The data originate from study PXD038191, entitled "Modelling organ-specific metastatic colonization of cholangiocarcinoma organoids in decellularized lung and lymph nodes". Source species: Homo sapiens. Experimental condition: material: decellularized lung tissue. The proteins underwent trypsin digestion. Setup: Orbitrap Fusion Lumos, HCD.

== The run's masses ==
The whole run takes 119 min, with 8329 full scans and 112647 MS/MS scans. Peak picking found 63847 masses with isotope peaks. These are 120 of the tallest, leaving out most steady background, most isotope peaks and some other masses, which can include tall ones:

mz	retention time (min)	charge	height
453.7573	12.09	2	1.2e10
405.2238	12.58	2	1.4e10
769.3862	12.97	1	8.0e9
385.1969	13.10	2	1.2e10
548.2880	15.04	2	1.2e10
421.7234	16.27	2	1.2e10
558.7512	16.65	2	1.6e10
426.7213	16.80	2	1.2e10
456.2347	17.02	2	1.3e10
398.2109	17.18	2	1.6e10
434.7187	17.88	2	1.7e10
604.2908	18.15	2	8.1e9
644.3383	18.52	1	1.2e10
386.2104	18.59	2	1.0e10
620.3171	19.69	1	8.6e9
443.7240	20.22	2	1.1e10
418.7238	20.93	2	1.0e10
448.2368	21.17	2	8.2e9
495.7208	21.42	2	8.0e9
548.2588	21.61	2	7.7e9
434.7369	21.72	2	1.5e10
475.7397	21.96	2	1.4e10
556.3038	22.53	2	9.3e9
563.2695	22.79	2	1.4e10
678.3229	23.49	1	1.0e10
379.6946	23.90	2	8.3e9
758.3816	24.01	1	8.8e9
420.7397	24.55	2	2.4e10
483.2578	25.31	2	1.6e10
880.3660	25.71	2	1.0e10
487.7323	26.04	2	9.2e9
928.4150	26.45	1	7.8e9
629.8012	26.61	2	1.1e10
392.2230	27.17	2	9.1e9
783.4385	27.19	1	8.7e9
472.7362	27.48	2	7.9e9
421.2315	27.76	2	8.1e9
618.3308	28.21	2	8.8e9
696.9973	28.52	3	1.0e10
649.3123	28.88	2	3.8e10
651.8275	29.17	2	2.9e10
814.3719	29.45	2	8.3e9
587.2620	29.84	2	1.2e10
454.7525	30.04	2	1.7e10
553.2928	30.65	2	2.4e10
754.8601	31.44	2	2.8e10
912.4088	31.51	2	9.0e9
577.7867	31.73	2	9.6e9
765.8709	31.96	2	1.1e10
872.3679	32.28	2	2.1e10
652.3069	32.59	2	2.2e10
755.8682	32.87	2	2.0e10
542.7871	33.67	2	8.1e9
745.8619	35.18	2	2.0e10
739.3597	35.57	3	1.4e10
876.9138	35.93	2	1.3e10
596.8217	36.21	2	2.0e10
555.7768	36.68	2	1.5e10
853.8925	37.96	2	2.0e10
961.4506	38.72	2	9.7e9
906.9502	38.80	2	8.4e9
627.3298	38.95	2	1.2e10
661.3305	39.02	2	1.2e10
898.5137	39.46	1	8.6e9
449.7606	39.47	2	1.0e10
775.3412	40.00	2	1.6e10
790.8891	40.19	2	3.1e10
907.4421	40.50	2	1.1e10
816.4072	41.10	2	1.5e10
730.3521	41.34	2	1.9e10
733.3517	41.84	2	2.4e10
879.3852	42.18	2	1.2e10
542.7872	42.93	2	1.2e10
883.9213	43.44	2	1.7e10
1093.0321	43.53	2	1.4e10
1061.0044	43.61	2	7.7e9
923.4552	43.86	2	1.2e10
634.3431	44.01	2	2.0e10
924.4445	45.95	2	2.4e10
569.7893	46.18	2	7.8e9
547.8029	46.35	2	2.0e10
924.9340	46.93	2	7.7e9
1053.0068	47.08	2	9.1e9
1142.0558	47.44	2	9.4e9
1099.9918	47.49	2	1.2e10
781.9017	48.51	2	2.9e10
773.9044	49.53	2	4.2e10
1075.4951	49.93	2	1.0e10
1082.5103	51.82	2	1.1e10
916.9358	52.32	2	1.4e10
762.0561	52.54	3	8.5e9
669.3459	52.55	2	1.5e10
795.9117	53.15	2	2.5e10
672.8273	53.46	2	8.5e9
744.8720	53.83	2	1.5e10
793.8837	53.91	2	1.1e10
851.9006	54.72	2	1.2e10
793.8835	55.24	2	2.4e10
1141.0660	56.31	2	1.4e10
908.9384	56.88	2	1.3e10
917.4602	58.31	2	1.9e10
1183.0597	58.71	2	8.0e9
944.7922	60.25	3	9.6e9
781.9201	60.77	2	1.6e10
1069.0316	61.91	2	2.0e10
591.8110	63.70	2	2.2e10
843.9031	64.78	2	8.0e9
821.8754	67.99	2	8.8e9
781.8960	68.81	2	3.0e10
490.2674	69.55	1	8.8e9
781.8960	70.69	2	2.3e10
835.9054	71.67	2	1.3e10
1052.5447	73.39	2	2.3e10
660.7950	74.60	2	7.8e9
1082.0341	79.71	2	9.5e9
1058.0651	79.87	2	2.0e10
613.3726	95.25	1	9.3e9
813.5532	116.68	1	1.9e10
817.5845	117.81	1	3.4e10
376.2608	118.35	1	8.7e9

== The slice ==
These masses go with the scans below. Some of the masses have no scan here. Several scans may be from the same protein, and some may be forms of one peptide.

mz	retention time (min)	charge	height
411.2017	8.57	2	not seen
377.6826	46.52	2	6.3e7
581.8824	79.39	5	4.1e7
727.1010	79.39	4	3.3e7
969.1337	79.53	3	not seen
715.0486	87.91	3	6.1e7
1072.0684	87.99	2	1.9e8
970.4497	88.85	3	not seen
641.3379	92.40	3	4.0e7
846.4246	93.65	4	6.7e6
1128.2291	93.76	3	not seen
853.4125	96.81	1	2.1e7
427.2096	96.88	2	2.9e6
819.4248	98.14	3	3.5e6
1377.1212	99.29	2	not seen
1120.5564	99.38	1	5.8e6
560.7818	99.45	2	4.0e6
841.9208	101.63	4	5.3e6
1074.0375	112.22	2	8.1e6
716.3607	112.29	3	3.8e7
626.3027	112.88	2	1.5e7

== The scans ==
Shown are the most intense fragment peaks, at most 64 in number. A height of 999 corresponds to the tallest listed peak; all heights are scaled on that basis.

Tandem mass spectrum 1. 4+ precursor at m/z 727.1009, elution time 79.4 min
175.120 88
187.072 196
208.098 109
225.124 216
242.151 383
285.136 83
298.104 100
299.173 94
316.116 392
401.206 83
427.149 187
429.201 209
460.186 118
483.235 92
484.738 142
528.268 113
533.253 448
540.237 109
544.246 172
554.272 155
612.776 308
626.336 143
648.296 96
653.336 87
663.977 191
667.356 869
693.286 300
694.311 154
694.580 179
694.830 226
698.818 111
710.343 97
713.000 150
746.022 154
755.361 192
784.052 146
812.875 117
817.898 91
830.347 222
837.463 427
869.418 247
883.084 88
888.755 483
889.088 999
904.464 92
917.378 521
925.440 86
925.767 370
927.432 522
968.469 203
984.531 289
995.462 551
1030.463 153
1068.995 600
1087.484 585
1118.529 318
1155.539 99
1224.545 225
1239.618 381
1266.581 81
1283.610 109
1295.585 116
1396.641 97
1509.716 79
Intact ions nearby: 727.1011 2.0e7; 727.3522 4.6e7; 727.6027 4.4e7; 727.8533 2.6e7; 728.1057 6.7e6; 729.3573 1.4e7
Candidate: IQGEEIVFHDLN[+0.9840]LTAHGISHC[+57.0215]PTC[+57.0215]R (confident, 99%)
From: Basement membrane-specific heparan sulfate proteoglycan core protein (HSPG2, P98160)
Peak assignments:
175.12 → y1
533.25 → y4
693.29 → y5
830.35 → y6
917.38 → y7
1030.46 → y8
1087.48 → y9
544.25 → y9(2+)
1224.55 → y10
612.78 → y10(2+)
1295.59 → y11
648.30 → y11(2+)
1396.64 → y12
698.82 → y12(2+)
1509.72 → y13
755.36 → y13(2+)
812.88 → y14(2+)
869.42 → y15(2+)
995.46 → y17(2+)
663.98 → y17(3+)
1069.00 → y18(2+)
713.00 → y18(3+)
1118.53 → y19(2+)
746.02 → y19(3+)
888.76 → y23(3+)
242.15 → b2
299.17 → b3
225.12 → b2-NH3
540.24 → b5-NH3
187.07 → int(GE)
285.14 → int(FH)
298.10 → int(GEE-H2O)
316.12 → int(GEE)
401.21 → int(N[+0.9840]LTA)
429.20 → int(GEEI)
889.09 → y23(3+) isotope

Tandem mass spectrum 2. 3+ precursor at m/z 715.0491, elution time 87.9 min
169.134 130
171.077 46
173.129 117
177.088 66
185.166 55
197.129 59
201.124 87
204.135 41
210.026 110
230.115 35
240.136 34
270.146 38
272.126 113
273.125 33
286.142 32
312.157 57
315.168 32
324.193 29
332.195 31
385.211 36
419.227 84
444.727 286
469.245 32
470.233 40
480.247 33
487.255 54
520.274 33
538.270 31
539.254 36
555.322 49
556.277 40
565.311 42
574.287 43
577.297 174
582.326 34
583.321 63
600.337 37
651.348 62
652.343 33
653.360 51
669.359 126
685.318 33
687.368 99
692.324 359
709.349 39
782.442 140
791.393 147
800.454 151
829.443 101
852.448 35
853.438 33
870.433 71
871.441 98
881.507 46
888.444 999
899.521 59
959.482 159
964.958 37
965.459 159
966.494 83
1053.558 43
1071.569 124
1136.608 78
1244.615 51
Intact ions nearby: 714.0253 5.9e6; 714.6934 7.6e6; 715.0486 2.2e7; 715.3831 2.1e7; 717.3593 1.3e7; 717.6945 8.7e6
Candidate: SLTQGSLIVGDLAPVN[+0.9840]GTSQGK (confident, 99%)
From: Basement membrane-specific heparan sulfate proteoglycan core protein (HSPG2, P98160)
Peak assignments:
204.14 → y2
332.20 → y3
419.23 → y4
520.27 → y5
577.30 → y6
692.32 → y7
791.39 → y8
888.44 → y9
444.73 → y9(2+)
959.48 → y10
480.25 → y10(2+)
1244.62 → y13
201.12 → b2
487.26 → b5
574.29 → b6
687.37 → b7
800.45 → b8
899.52 → b9
1071.57 → b11
315.17 → y3-NH3
870.43 → y9-H2O
469.25 → b5-H2O
556.28 → b6-H2O
669.36 → b7-H2O
782.44 → b8-H2O
881.51 → b9-H2O
1053.56 → b11-H2O
173.13 → a2
169.13 → int(PV-CO)
197.13 → int(PV)
230.12 → int(TQ)
272.13 → int(VGD)
286.14 → int(GDL)
312.16 → int(PVN[+0.9840])
385.21 → int(IVGD)

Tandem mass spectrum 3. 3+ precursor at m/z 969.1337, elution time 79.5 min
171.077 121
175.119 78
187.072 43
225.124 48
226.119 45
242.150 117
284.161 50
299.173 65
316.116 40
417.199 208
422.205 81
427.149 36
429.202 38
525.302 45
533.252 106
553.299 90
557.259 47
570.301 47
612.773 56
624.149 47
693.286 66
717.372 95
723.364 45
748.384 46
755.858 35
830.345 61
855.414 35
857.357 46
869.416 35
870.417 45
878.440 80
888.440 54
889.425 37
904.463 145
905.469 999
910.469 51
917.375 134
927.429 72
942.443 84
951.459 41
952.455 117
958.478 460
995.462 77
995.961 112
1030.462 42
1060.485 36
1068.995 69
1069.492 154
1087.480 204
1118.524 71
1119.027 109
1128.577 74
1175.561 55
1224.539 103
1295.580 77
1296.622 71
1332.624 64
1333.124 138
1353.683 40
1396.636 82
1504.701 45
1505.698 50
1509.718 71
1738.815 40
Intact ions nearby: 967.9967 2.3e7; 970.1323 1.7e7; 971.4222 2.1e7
The same neutral mass as scan 1, in a different charge state and at about the same time. Shared peaks include scan 1's y10(2+), y11, y12, y13, y15(2+), y17(2+), y18(2+) and y19(2+).
Candidate: IQGEEIVFHDLN[+0.9840]LTAHGISHC[+57.0215]PTC[+57.0215]R (fairly confident, 95%)
From: Basement membrane-specific heparan sulfate proteoglycan core protein (HSPG2, P98160)
Peak assignments:
175.12 → y1
533.25 → y4
693.29 → y5
830.35 → y6
917.38 → y7
1030.46 → y8
1087.48 → y9
1224.54 → y10
612.77 → y10(2+)
1295.58 → y11
1396.64 → y12
1509.72 → y13
869.42 → y15(2+)
995.46 → y17(2+)
1069.00 → y18(2+)
1118.52 → y19(2+)
1332.62 → y23(2+)
242.15 → b2
299.17 → b3
557.26 → b5
1060.49 → y18-NH3(2+)
225.12 → b2-NH3
316.12 → int(GEE)
429.20 → int(GEEI)
995.96 → y17(2+) isotope
1069.49 → y18(2+) isotope
1119.03 → y19(2+) isotope
1333.12 → y23(2+) isotope

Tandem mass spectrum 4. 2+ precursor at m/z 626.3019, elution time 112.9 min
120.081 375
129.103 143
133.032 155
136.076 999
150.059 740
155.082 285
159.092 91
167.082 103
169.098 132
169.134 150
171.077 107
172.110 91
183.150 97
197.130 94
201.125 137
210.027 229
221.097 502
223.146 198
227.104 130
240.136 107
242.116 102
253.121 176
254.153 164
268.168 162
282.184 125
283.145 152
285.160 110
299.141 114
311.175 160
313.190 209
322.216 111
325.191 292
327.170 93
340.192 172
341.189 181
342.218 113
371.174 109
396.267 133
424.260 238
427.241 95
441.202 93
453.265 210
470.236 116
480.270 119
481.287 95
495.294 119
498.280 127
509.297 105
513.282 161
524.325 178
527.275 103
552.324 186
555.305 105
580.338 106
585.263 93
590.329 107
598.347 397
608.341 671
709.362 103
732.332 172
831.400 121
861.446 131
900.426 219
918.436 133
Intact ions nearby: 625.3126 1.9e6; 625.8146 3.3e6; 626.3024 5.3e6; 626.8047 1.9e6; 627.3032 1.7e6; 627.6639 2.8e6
Candidate: SGPVEDFVSLAM (confident, 99%)
From: Basement membrane-specific heparan sulfate proteoglycan core protein (HSPG2, P98160)
Peak assignments:
150.06 → y1
221.10 → y2
242.12 → b3
341.19 → b4
470.24 → b5
585.26 → b6
732.33 → b7
831.40 → b8
918.44 → b9
900.43 → b9-H2O
313.19 → a4
254.15 → int(GPV)
441.20 → int(PVED)
120.08 → immonium F

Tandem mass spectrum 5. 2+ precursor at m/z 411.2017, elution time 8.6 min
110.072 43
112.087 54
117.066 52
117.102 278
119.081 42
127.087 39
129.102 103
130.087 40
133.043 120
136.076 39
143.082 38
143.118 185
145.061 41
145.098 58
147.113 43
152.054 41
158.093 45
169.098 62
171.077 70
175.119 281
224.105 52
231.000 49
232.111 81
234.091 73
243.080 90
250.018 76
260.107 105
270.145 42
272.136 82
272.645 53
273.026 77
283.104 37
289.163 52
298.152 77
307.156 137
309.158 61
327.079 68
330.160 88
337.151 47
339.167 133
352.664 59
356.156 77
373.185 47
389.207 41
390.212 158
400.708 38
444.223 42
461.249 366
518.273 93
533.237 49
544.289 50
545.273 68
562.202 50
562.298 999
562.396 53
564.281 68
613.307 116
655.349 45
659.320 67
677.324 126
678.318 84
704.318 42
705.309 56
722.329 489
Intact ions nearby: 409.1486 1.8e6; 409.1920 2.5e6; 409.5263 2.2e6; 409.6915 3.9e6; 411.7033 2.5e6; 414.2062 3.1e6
Candidate: VC[+57.0215]TATNR (confident, 99%)
From: Basement membrane-specific heparan sulfate proteoglycan core protein (HSPG2, P98160)
Peak assignments:
175.12 → y1
289.16 → y2
390.21 → y3
461.25 → y4
562.30 → y5
722.33 → y6
260.11 → b2
533.24 → b5
158.09 → y1-NH3
272.14 → y2-NH3
373.19 → y3-NH3
444.22 → y4-NH3
544.29 → y5-H2O
545.27 → y5-NH3
272.65 → y5-H2O(2+)
704.32 → y6-H2O
705.31 → y6-NH3
352.66 → y6-H2O(2+)
232.11 → a2
112.09 → immonium R-NH3
133.04 → immonium C(cam)

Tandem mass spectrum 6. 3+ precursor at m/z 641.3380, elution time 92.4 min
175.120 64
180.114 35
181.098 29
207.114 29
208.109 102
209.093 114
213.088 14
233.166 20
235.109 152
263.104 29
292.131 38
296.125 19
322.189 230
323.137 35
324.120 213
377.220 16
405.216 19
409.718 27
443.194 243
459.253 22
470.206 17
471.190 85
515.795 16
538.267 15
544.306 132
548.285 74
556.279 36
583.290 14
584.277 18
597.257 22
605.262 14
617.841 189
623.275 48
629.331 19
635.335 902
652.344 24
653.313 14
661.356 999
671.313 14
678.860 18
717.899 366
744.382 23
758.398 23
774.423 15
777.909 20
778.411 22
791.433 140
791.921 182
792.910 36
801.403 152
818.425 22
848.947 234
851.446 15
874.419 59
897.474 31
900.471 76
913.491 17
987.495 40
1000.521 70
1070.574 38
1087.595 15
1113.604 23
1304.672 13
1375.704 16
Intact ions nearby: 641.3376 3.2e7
Candidate: QPDFISFGLVGGRPEFR (confident, 99%)
From: Basement membrane-specific heparan sulfate proteoglycan core protein (HSPG2, P98160)
Peak assignments:
175.12 → y1
322.19 → y2
548.29 → y4
818.43 → y7
409.72 → y7(2+)
459.25 → y8(2+)
515.80 → y9(2+)
1087.60 → y10
544.31 → y10(2+)
617.84 → y11(2+)
661.36 → y12(2+)
717.90 → y13(2+)
791.43 → y14(2+)
848.95 → y15(2+)
897.47 → y16(2+)
744.38 → y6-NH3
801.40 → y7-NH3
900.47 → y8-NH3
1070.57 → y10-NH3
1304.67 → y12-NH3
208.11 → b2-H2O
209.09 → b2-NH3
323.14 → b3-H2O
324.12 → b3-NH3
470.21 → b4-H2O
471.19 → b4-NH3
583.29 → b5-H2O
584.28 → b5-NH3
874.42 → b8-H2O
987.50 → b9-H2O
678.86 → b13-H2O(2+)
635.34 → p-H2O(3+)
207.11 → int(SF-CO)
213.09 → int(PD)
235.11 → int(SF)
263.10 → int(DF)
292.13 → int(SFG)
405.22 → int(ISFG)

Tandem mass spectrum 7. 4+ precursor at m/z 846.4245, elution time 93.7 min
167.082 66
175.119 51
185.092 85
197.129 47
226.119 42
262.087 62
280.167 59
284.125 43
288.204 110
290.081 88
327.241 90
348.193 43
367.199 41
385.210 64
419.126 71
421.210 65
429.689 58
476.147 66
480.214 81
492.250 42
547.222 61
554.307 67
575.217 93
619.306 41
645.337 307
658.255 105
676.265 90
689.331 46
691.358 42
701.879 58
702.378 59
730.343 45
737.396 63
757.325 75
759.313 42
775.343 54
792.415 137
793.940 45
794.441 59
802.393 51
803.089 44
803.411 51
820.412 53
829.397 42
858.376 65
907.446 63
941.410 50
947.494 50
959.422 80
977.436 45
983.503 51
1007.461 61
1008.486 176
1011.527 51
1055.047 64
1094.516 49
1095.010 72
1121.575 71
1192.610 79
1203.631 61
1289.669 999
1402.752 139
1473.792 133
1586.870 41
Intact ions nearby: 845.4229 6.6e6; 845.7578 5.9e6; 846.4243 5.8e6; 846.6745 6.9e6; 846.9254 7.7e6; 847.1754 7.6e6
Candidate: C[+57.0215]EEGVTVTTPSLSGAGSYLALPALTN[+0.9840]THHELR (confident, 99%)
From: Basement membrane-specific heparan sulfate proteoglycan core protein (HSPG2, P98160)
Peak assignments:
175.12 → y1
288.20 → y2
554.31 → y4
792.42 → y6
907.45 → y7
1008.49 → y8
1121.58 → y9
1192.61 → y10
1289.67 → y11
645.34 → y11(2+)
1402.75 → y12
701.88 → y12(2+)
1473.79 → y13
737.40 → y13(2+)
1586.87 → y14
793.94 → y14(2+)
947.49 → y17(2+)
1011.53 → y19(2+)
1055.05 → y20(2+)
1203.63 → y23(2+)
290.08 → b2
419.13 → b3
476.15 → b4
575.22 → b5
676.27 → b6
977.44 → b9
658.26 → b6-H2O
757.33 → b7-H2O
858.38 → b8-H2O
959.42 → b9-H2O
262.09 → a2
547.22 → a5
167.08 → int(PS-H2O)
185.09 → int(PS)
348.19 → int(YLA)
385.21 → int(PSLS)
421.21 → int(GSYL)
702.38 → y12(2+) isotope
794.44 → y14(2+) isotope

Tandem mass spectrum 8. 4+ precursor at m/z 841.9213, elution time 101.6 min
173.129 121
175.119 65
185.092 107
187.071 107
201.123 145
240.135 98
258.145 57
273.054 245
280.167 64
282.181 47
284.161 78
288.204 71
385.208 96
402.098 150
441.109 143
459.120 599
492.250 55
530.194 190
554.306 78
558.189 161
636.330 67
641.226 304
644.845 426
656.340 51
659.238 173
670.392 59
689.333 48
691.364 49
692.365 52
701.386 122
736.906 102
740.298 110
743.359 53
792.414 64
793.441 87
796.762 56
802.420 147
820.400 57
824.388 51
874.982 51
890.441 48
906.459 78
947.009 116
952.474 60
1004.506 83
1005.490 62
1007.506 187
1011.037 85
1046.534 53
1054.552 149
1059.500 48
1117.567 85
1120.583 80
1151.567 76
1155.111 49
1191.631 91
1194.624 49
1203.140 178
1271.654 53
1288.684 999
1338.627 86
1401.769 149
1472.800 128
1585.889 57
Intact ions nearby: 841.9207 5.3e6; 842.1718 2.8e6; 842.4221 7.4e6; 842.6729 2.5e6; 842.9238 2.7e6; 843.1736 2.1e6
Relative to scan 7, this peptide measures about 18.01 Da lighter. Recurring here: scan 7's y1, y2, y4 and y6.
Candidate: C[+39.9949]EEGVTVTTPSLSGAGSYLALPALTNTHHELR (leaning, 75%) or something unlisted (doubtful, 25%)
From: Basement membrane-specific heparan sulfate proteoglycan core protein (HSPG2, P98160), if the peptide is right
Peak assignments:
175.12 → y1
288.20 → y2
554.31 → y4
691.36 → y5
792.41 → y6
906.46 → y7
1007.51 → y8
1120.58 → y9
1191.63 → y10
1288.68 → y11
644.85 → y11(2+)
1401.77 → y12
701.39 → y12(2+)
1472.80 → y13
736.91 → y13(2+)
1585.89 → y14
793.44 → y14(2+)
874.98 → y15(2+)
947.01 → y17(2+)
1011.04 → y19(2+)
1054.55 → y20(2+)
1203.14 → y23(2+)
802.42 → y23(3+)
273.05 → b2
402.10 → b3
459.12 → b4
558.19 → b5
659.24 → b6
1271.65 → y11-NH3
636.33 → y11-NH3(2+)
1194.62 → y23-NH3(2+)
441.11 → b4-H2O
641.23 → b6-H2O
740.30 → b7-H2O
530.19 → a5
173.13 → int(VT-CO)
185.09 → int(PS)
187.07 → int(EG)
201.12 → int(VT)
240.14 → int(GVT-H2O)
258.15 → int(GVT)
282.18 → int(ALP)
385.21 → int(PSLS)

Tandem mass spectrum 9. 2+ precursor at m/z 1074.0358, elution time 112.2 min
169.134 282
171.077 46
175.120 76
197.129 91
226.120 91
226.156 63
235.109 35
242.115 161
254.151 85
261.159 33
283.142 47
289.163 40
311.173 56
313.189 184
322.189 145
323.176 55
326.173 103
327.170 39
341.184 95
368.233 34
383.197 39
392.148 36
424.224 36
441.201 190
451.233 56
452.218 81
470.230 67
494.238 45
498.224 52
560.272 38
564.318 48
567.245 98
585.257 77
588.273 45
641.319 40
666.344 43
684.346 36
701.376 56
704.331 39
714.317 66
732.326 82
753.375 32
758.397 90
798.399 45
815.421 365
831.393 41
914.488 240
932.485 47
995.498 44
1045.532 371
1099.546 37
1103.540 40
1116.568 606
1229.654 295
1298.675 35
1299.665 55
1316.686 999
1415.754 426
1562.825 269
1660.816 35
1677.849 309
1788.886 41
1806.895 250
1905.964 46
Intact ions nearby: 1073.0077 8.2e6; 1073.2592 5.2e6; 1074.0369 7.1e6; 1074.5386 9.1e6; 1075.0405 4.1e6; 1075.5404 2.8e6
Against scan 4, the neutral mass is about 895.47 Da heavier. Recurring here: that scan's b3, b4, b5, b6, b7 and b8. Shifted by that mass: that scan's y1 to 1045.53 (y9 here), y2 to 1116.57 (y10 here).
Candidate: SGPVEDFVSLAMVGGHLEFR (confident, 99%)
From: Basement membrane-specific heparan sulfate proteoglycan core protein (HSPG2, P98160)
Peak assignments:
175.12 → y1
322.19 → y2
451.23 → y3
564.32 → y4
701.38 → y5
758.40 → y6
815.42 → y7
914.49 → y8
1045.53 → y9
1116.57 → y10
1229.65 → y11
1316.69 → y12
1415.75 → y13
1562.83 → y14
1677.85 → y15
1806.90 → y16
1905.96 → y17
242.12 → b3
341.18 → b4
470.23 → b5
585.26 → b6
732.33 → b7
831.39 → b8
684.35 → y5-NH3
798.40 → y7-NH3
1099.55 → y10-NH3
1298.68 → y12-H2O
1299.67 → y12-NH3
1660.82 → y15-NH3
1788.89 → y16-H2O
323.18 → b4-H2O
452.22 → b5-H2O
567.25 → b6-H2O
714.32 → b7-H2O
313.19 → a4
704.33 → a7
169.13 → int(PV-CO)
197.13 → int(PV)
254.15 → int(GPV)
326.17 → int(PVE)
383.20 → int(GPVE)
392.15 → int(EDF)
441.20 → int(PVED)
588.27 → int(PVEDF)

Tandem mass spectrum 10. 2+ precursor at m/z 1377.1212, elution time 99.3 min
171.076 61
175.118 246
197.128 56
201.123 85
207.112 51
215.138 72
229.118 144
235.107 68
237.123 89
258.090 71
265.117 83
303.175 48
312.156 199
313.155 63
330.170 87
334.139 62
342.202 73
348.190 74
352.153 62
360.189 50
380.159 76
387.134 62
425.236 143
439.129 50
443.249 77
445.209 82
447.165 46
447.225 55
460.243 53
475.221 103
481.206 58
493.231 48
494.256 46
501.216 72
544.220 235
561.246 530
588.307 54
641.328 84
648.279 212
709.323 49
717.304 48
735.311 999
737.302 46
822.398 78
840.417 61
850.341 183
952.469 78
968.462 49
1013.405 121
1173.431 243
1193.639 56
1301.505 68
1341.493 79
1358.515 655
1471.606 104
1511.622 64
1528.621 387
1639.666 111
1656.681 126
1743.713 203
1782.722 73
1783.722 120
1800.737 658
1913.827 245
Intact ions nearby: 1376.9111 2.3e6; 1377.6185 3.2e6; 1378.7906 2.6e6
Candidate: LDLTYSFLGSQGIGQC[+57.0215]YDSSPC[+57.0215]ER (confident, 99%)
From: Basement membrane-specific heparan sulfate proteoglycan core protein (HSPG2, P98160)
Peak assignments:
175.12 → y1
561.25 → y4
648.28 → y5
735.31 → y6
850.34 → y7
1013.41 → y8
1173.43 → y9
1301.51 → y10
1358.52 → y11
1471.61 → y12
1528.62 → y13
1656.68 → y14
1743.71 → y15
1800.74 → y16
1913.83 → y17
229.12 → b2
342.20 → b3
443.25 → b4
840.42 → b7
447.17 → y3-NH3
544.22 → y4-NH3
717.30 → y6-H2O
1341.49 → y11-NH3
1639.67 → y14-NH3
1782.72 → y16-H2O
1783.72 → y16-NH3
425.24 → b4-H2O
588.31 → b5-H2O
822.40 → b7-H2O
201.12 → a2
197.13 → int(LT-H2O)
207.11 → int(SF-CO)
215.14 → int(LT)
235.11 → int(SF)
237.12 → int(TY-CO)
258.09 → int(PC[+57.0215])
265.12 → int(TY)
312.16 → int(DLT-H2O)
330.17 → int(DLT)
334.14 → int(TYS-H2O)
348.19 → int(SFL)
352.15 → int(TYS)
387.13 → int(PC[+57.0215]E)
439.13 → int(C[+57.0215]YD)
493.23 → int(DLTY)

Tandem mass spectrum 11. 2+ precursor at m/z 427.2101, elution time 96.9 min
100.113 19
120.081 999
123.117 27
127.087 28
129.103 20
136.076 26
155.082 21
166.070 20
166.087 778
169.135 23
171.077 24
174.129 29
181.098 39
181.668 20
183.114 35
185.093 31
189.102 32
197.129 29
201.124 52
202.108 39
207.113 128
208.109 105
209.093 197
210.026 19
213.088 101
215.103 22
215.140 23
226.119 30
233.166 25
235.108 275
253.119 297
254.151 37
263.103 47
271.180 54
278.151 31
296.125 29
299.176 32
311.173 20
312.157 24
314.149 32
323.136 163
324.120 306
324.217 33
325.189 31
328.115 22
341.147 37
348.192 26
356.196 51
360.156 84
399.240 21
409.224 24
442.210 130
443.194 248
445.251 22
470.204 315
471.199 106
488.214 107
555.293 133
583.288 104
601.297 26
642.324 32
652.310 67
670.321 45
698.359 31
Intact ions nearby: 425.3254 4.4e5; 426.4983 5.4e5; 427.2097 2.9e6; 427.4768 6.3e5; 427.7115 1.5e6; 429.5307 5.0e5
Candidate: QPDFISF (confident, 98%)
From: Basement membrane-specific heparan sulfate proteoglycan core protein (HSPG2, P98160)
Peak assignments:
166.09 → y1
253.12 → y2
226.12 → b2
341.15 → b3
488.21 → b4
601.30 → b5
235.11 → y2-H2O
348.19 → y3-H2O
208.11 → b2-H2O
209.09 → b2-NH3
323.14 → b3-H2O
324.12 → b3-NH3
470.20 → b4-H2O
583.29 → b5-H2O
670.32 → b6-H2O
183.11 → int(IS-H2O)
185.09 → int(PD-CO)
201.12 → int(IS)
213.09 → int(PD)
263.10 → int(DF)
360.16 → int(PDF)
120.08 → immonium F

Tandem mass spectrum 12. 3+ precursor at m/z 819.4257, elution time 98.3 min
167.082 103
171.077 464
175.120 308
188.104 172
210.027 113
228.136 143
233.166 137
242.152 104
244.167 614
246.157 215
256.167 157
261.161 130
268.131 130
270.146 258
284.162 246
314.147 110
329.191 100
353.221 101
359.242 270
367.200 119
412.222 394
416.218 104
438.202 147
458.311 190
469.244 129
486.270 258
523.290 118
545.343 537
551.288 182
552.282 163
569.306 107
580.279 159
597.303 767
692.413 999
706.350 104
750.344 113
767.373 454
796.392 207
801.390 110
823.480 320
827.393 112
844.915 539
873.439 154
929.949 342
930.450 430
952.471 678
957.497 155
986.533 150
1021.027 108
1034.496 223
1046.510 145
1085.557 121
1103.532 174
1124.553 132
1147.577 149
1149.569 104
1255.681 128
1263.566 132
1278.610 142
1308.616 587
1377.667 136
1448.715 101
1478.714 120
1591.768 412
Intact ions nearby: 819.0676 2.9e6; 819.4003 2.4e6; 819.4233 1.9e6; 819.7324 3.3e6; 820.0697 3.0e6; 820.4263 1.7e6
Candidate: TSVQTVVVGHAVEFEC[+57.0215]LALGDPK (fairly confident, 90%)
From: Basement membrane-specific heparan sulfate proteoglycan core protein (HSPG2, P98160)
Peak assignments:
244.17 → y2
1149.57 → y10
1278.61 → y11
1377.67 → y12
1448.72 → y13
416.22 → b4
1021.03 → b19(2+)
171.08 → b2-H2O
270.15 → b3-H2O

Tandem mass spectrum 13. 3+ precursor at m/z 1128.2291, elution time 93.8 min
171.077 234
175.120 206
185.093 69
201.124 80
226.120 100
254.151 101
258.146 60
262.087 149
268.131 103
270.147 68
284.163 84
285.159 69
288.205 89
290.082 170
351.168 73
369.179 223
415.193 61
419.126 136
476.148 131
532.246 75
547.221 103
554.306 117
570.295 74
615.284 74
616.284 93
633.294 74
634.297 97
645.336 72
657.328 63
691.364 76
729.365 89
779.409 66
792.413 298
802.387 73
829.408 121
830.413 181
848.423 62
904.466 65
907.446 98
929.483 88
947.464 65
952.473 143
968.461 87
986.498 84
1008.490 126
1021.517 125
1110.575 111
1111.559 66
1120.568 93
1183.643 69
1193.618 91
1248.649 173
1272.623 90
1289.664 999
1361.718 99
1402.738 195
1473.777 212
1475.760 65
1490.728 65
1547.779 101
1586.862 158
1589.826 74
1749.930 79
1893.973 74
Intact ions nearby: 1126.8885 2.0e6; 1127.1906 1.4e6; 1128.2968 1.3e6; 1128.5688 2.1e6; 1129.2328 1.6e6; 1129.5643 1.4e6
The same neutral mass as scan 7, in a different charge state and at about the same time. The peaks in common include that scan's y6, y7, y8, y11, y11(2+), y12, y13 and y14.
Candidate: C[+57.0215]EEGVTVTTPSLSGAGSYLALPALTN[+0.9840]THHELR (confident, 99%)
From: Basement membrane-specific heparan sulfate proteoglycan core protein (HSPG2, P98160)
Peak assignments:
175.12 → y1
288.21 → y2
554.31 → y4
691.36 → y5
792.41 → y6
907.45 → y7
1008.49 → y8
1289.66 → y11
645.34 → y11(2+)
1402.74 → y12
1473.78 → y13
1586.86 → y14
1749.93 → y15
1893.97 → y17
290.08 → b2
419.13 → b3
476.15 → b4
1272.62 → y11-NH3
262.09 → a2
185.09 → int(PS)
201.12 → int(VT)
258.15 → int(GVT)

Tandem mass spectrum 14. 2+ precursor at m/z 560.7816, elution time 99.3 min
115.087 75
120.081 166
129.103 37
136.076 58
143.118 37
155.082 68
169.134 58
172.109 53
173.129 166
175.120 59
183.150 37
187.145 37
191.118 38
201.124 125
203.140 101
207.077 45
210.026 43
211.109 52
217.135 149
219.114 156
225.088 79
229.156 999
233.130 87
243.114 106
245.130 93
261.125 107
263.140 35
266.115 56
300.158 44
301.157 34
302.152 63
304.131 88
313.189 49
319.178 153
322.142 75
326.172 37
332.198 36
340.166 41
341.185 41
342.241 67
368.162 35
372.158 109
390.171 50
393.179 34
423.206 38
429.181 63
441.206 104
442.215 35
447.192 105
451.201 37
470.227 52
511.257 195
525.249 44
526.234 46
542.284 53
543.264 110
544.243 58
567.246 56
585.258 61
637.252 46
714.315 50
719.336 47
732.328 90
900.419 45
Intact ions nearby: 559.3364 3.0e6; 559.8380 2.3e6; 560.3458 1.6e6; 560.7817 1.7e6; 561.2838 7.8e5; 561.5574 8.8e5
Against scan 4, the neutral mass is about 131.04 Da lighter. Recurring here: that scan's b4, b5, b6 and b7.
Candidate: SGPVEDFVSLA (fairly confident, 90%)
From: Basement membrane-specific heparan sulfate proteoglycan core protein (HSPG2, P98160)
Peak assignments:
203.14 → y2
341.19 → b4
470.23 → b5
585.26 → b6
732.33 → b7
567.25 → b6-H2O
714.32 → b7-H2O
900.42 → b9-H2O
313.19 → a4
120.08 → immonium F

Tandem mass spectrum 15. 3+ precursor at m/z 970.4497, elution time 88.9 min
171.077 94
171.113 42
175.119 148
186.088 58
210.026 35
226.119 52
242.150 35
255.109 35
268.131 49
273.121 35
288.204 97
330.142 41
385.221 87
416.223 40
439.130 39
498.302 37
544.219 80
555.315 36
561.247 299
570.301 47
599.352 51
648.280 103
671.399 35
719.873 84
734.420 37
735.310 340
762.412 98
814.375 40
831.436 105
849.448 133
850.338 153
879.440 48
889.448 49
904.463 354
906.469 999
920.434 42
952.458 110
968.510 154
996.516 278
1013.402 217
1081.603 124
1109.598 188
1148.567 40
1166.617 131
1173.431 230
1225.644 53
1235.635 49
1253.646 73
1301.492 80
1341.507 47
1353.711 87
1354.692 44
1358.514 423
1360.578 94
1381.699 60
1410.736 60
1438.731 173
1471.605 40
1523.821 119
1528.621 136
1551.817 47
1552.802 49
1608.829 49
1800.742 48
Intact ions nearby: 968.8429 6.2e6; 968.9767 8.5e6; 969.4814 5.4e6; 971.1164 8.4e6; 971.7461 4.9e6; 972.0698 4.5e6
Against scan 10, the neutral mass is about 156.10 Da heavier. Recurring here: scan 10's y7, y8, y9, y10, y11, y12, y13 and y16. Moved by the same mass: scan 10's b2 to 385.22 (b3 here), b3 to 498.30 (b4 here), b4 to 599.35 (b5 here), b7 to 996.52 (b8 here).
Candidate: RLDLTYSFLGSQGIGQC[+57.0215]YDSSPC[+57.0215]ER (confident, 99%)
From: Basement membrane-specific heparan sulfate proteoglycan core protein (HSPG2, P98160)
Peak assignments:
175.12 → y1
561.25 → y4
648.28 → y5
735.31 → y6
850.34 → y7
1013.40 → y8
1173.43 → y9
1301.49 → y10
1358.51 → y11
1471.61 → y12
1528.62 → y13
1800.74 → y16
385.22 → b3
498.30 → b4
599.35 → b5
762.41 → b6
849.45 → b7
996.52 → b8
1109.60 → b9
1166.62 → b10
1253.65 → b11
1381.70 → b12
1438.73 → b13
719.87 → b13(2+)
1551.82 → b14
1608.83 → b15
544.22 → y4-NH3
831.44 → b7-H2O
416.22 → b7-H2O(2+)
1235.64 → b11-H2O
734.42 → a6
1081.60 → a9
1353.71 → a12
1410.74 → a13
1523.82 → a14
171.11 → int(LG)
186.09 → int(QG)
255.11 → int(GSQ-H2O)
273.12 → int(GSQ)
330.14 → int(GSQG)
439.13 → int(C[+57.0215]YD)

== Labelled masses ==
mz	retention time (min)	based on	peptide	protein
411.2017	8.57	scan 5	VC[+57.0215]TATNR	HSPG2
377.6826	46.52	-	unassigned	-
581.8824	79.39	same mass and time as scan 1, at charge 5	IQGEEIVFHDLN[+0.9840]LTAHGISHC[+57.0215]PTC[+57.0215]R	HSPG2
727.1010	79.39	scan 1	IQGEEIVFHDLN[+0.9840]LTAHGISHC[+57.0215]PTC[+57.0215]R	HSPG2
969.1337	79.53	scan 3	IQGEEIVFHDLN[+0.9840]LTAHGISHC[+57.0215]PTC[+57.0215]R	HSPG2
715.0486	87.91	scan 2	SLTQGSLIVGDLAPVN[+0.9840]GTSQGK	HSPG2
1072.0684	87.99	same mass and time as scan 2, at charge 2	SLTQGSLIVGDLAPVN[+0.9840]GTSQGK	HSPG2
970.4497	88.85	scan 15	RLDLTYSFLGSQGIGQC[+57.0215]YDSSPC[+57.0215]ER	HSPG2
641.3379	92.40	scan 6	QPDFISFGLVGGRPEFR	HSPG2
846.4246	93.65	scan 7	C[+57.0215]EEGVTVTTPSLSGAGSYLALPALTN[+0.9840]THHELR	HSPG2
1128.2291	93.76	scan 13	C[+57.0215]EEGVTVTTPSLSGAGSYLALPALTN[+0.9840]THHELR	HSPG2
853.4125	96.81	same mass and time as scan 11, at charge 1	QPDFISF	HSPG2
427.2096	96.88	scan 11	QPDFISF	HSPG2
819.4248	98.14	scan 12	TSVQTVVVGHAVEFEC[+57.0215]LALGDPK	HSPG2
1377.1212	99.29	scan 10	LDLTYSFLGSQGIGQC[+57.0215]YDSSPC[+57.0215]ER	HSPG2
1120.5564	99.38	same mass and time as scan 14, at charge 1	SGPVEDFVSLA	HSPG2
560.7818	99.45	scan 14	SGPVEDFVSLA	HSPG2
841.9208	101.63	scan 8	C[+39.9949]EEGVTVTTPSLSGAGSYLALPALTNTHHELR (uncertain)	HSPG2, if the peptide is right
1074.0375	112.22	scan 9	SGPVEDFVSLAMVGGHLEFR	HSPG2
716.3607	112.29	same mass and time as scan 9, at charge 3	SGPVEDFVSLAMVGGHLEFR	HSPG2
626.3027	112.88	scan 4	SGPVEDFVSLAM	HSPG2

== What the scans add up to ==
- Scans 1, 2, 3, 4, 5, 6, 7, 9, 10, 11, 12, 13, 14 and 15: 12 peptides of Basement membrane-specific heparan sulfate proteoglycan core protein (HSPG2, P98160). These scans cover residues 3495-3517, 3640-3646, 3720-3736, 3765-3786, 3825-3849, 3921-3952, 3973-3992 and 4086-4110 of its 4391 residues. Scan 8 may belong here too.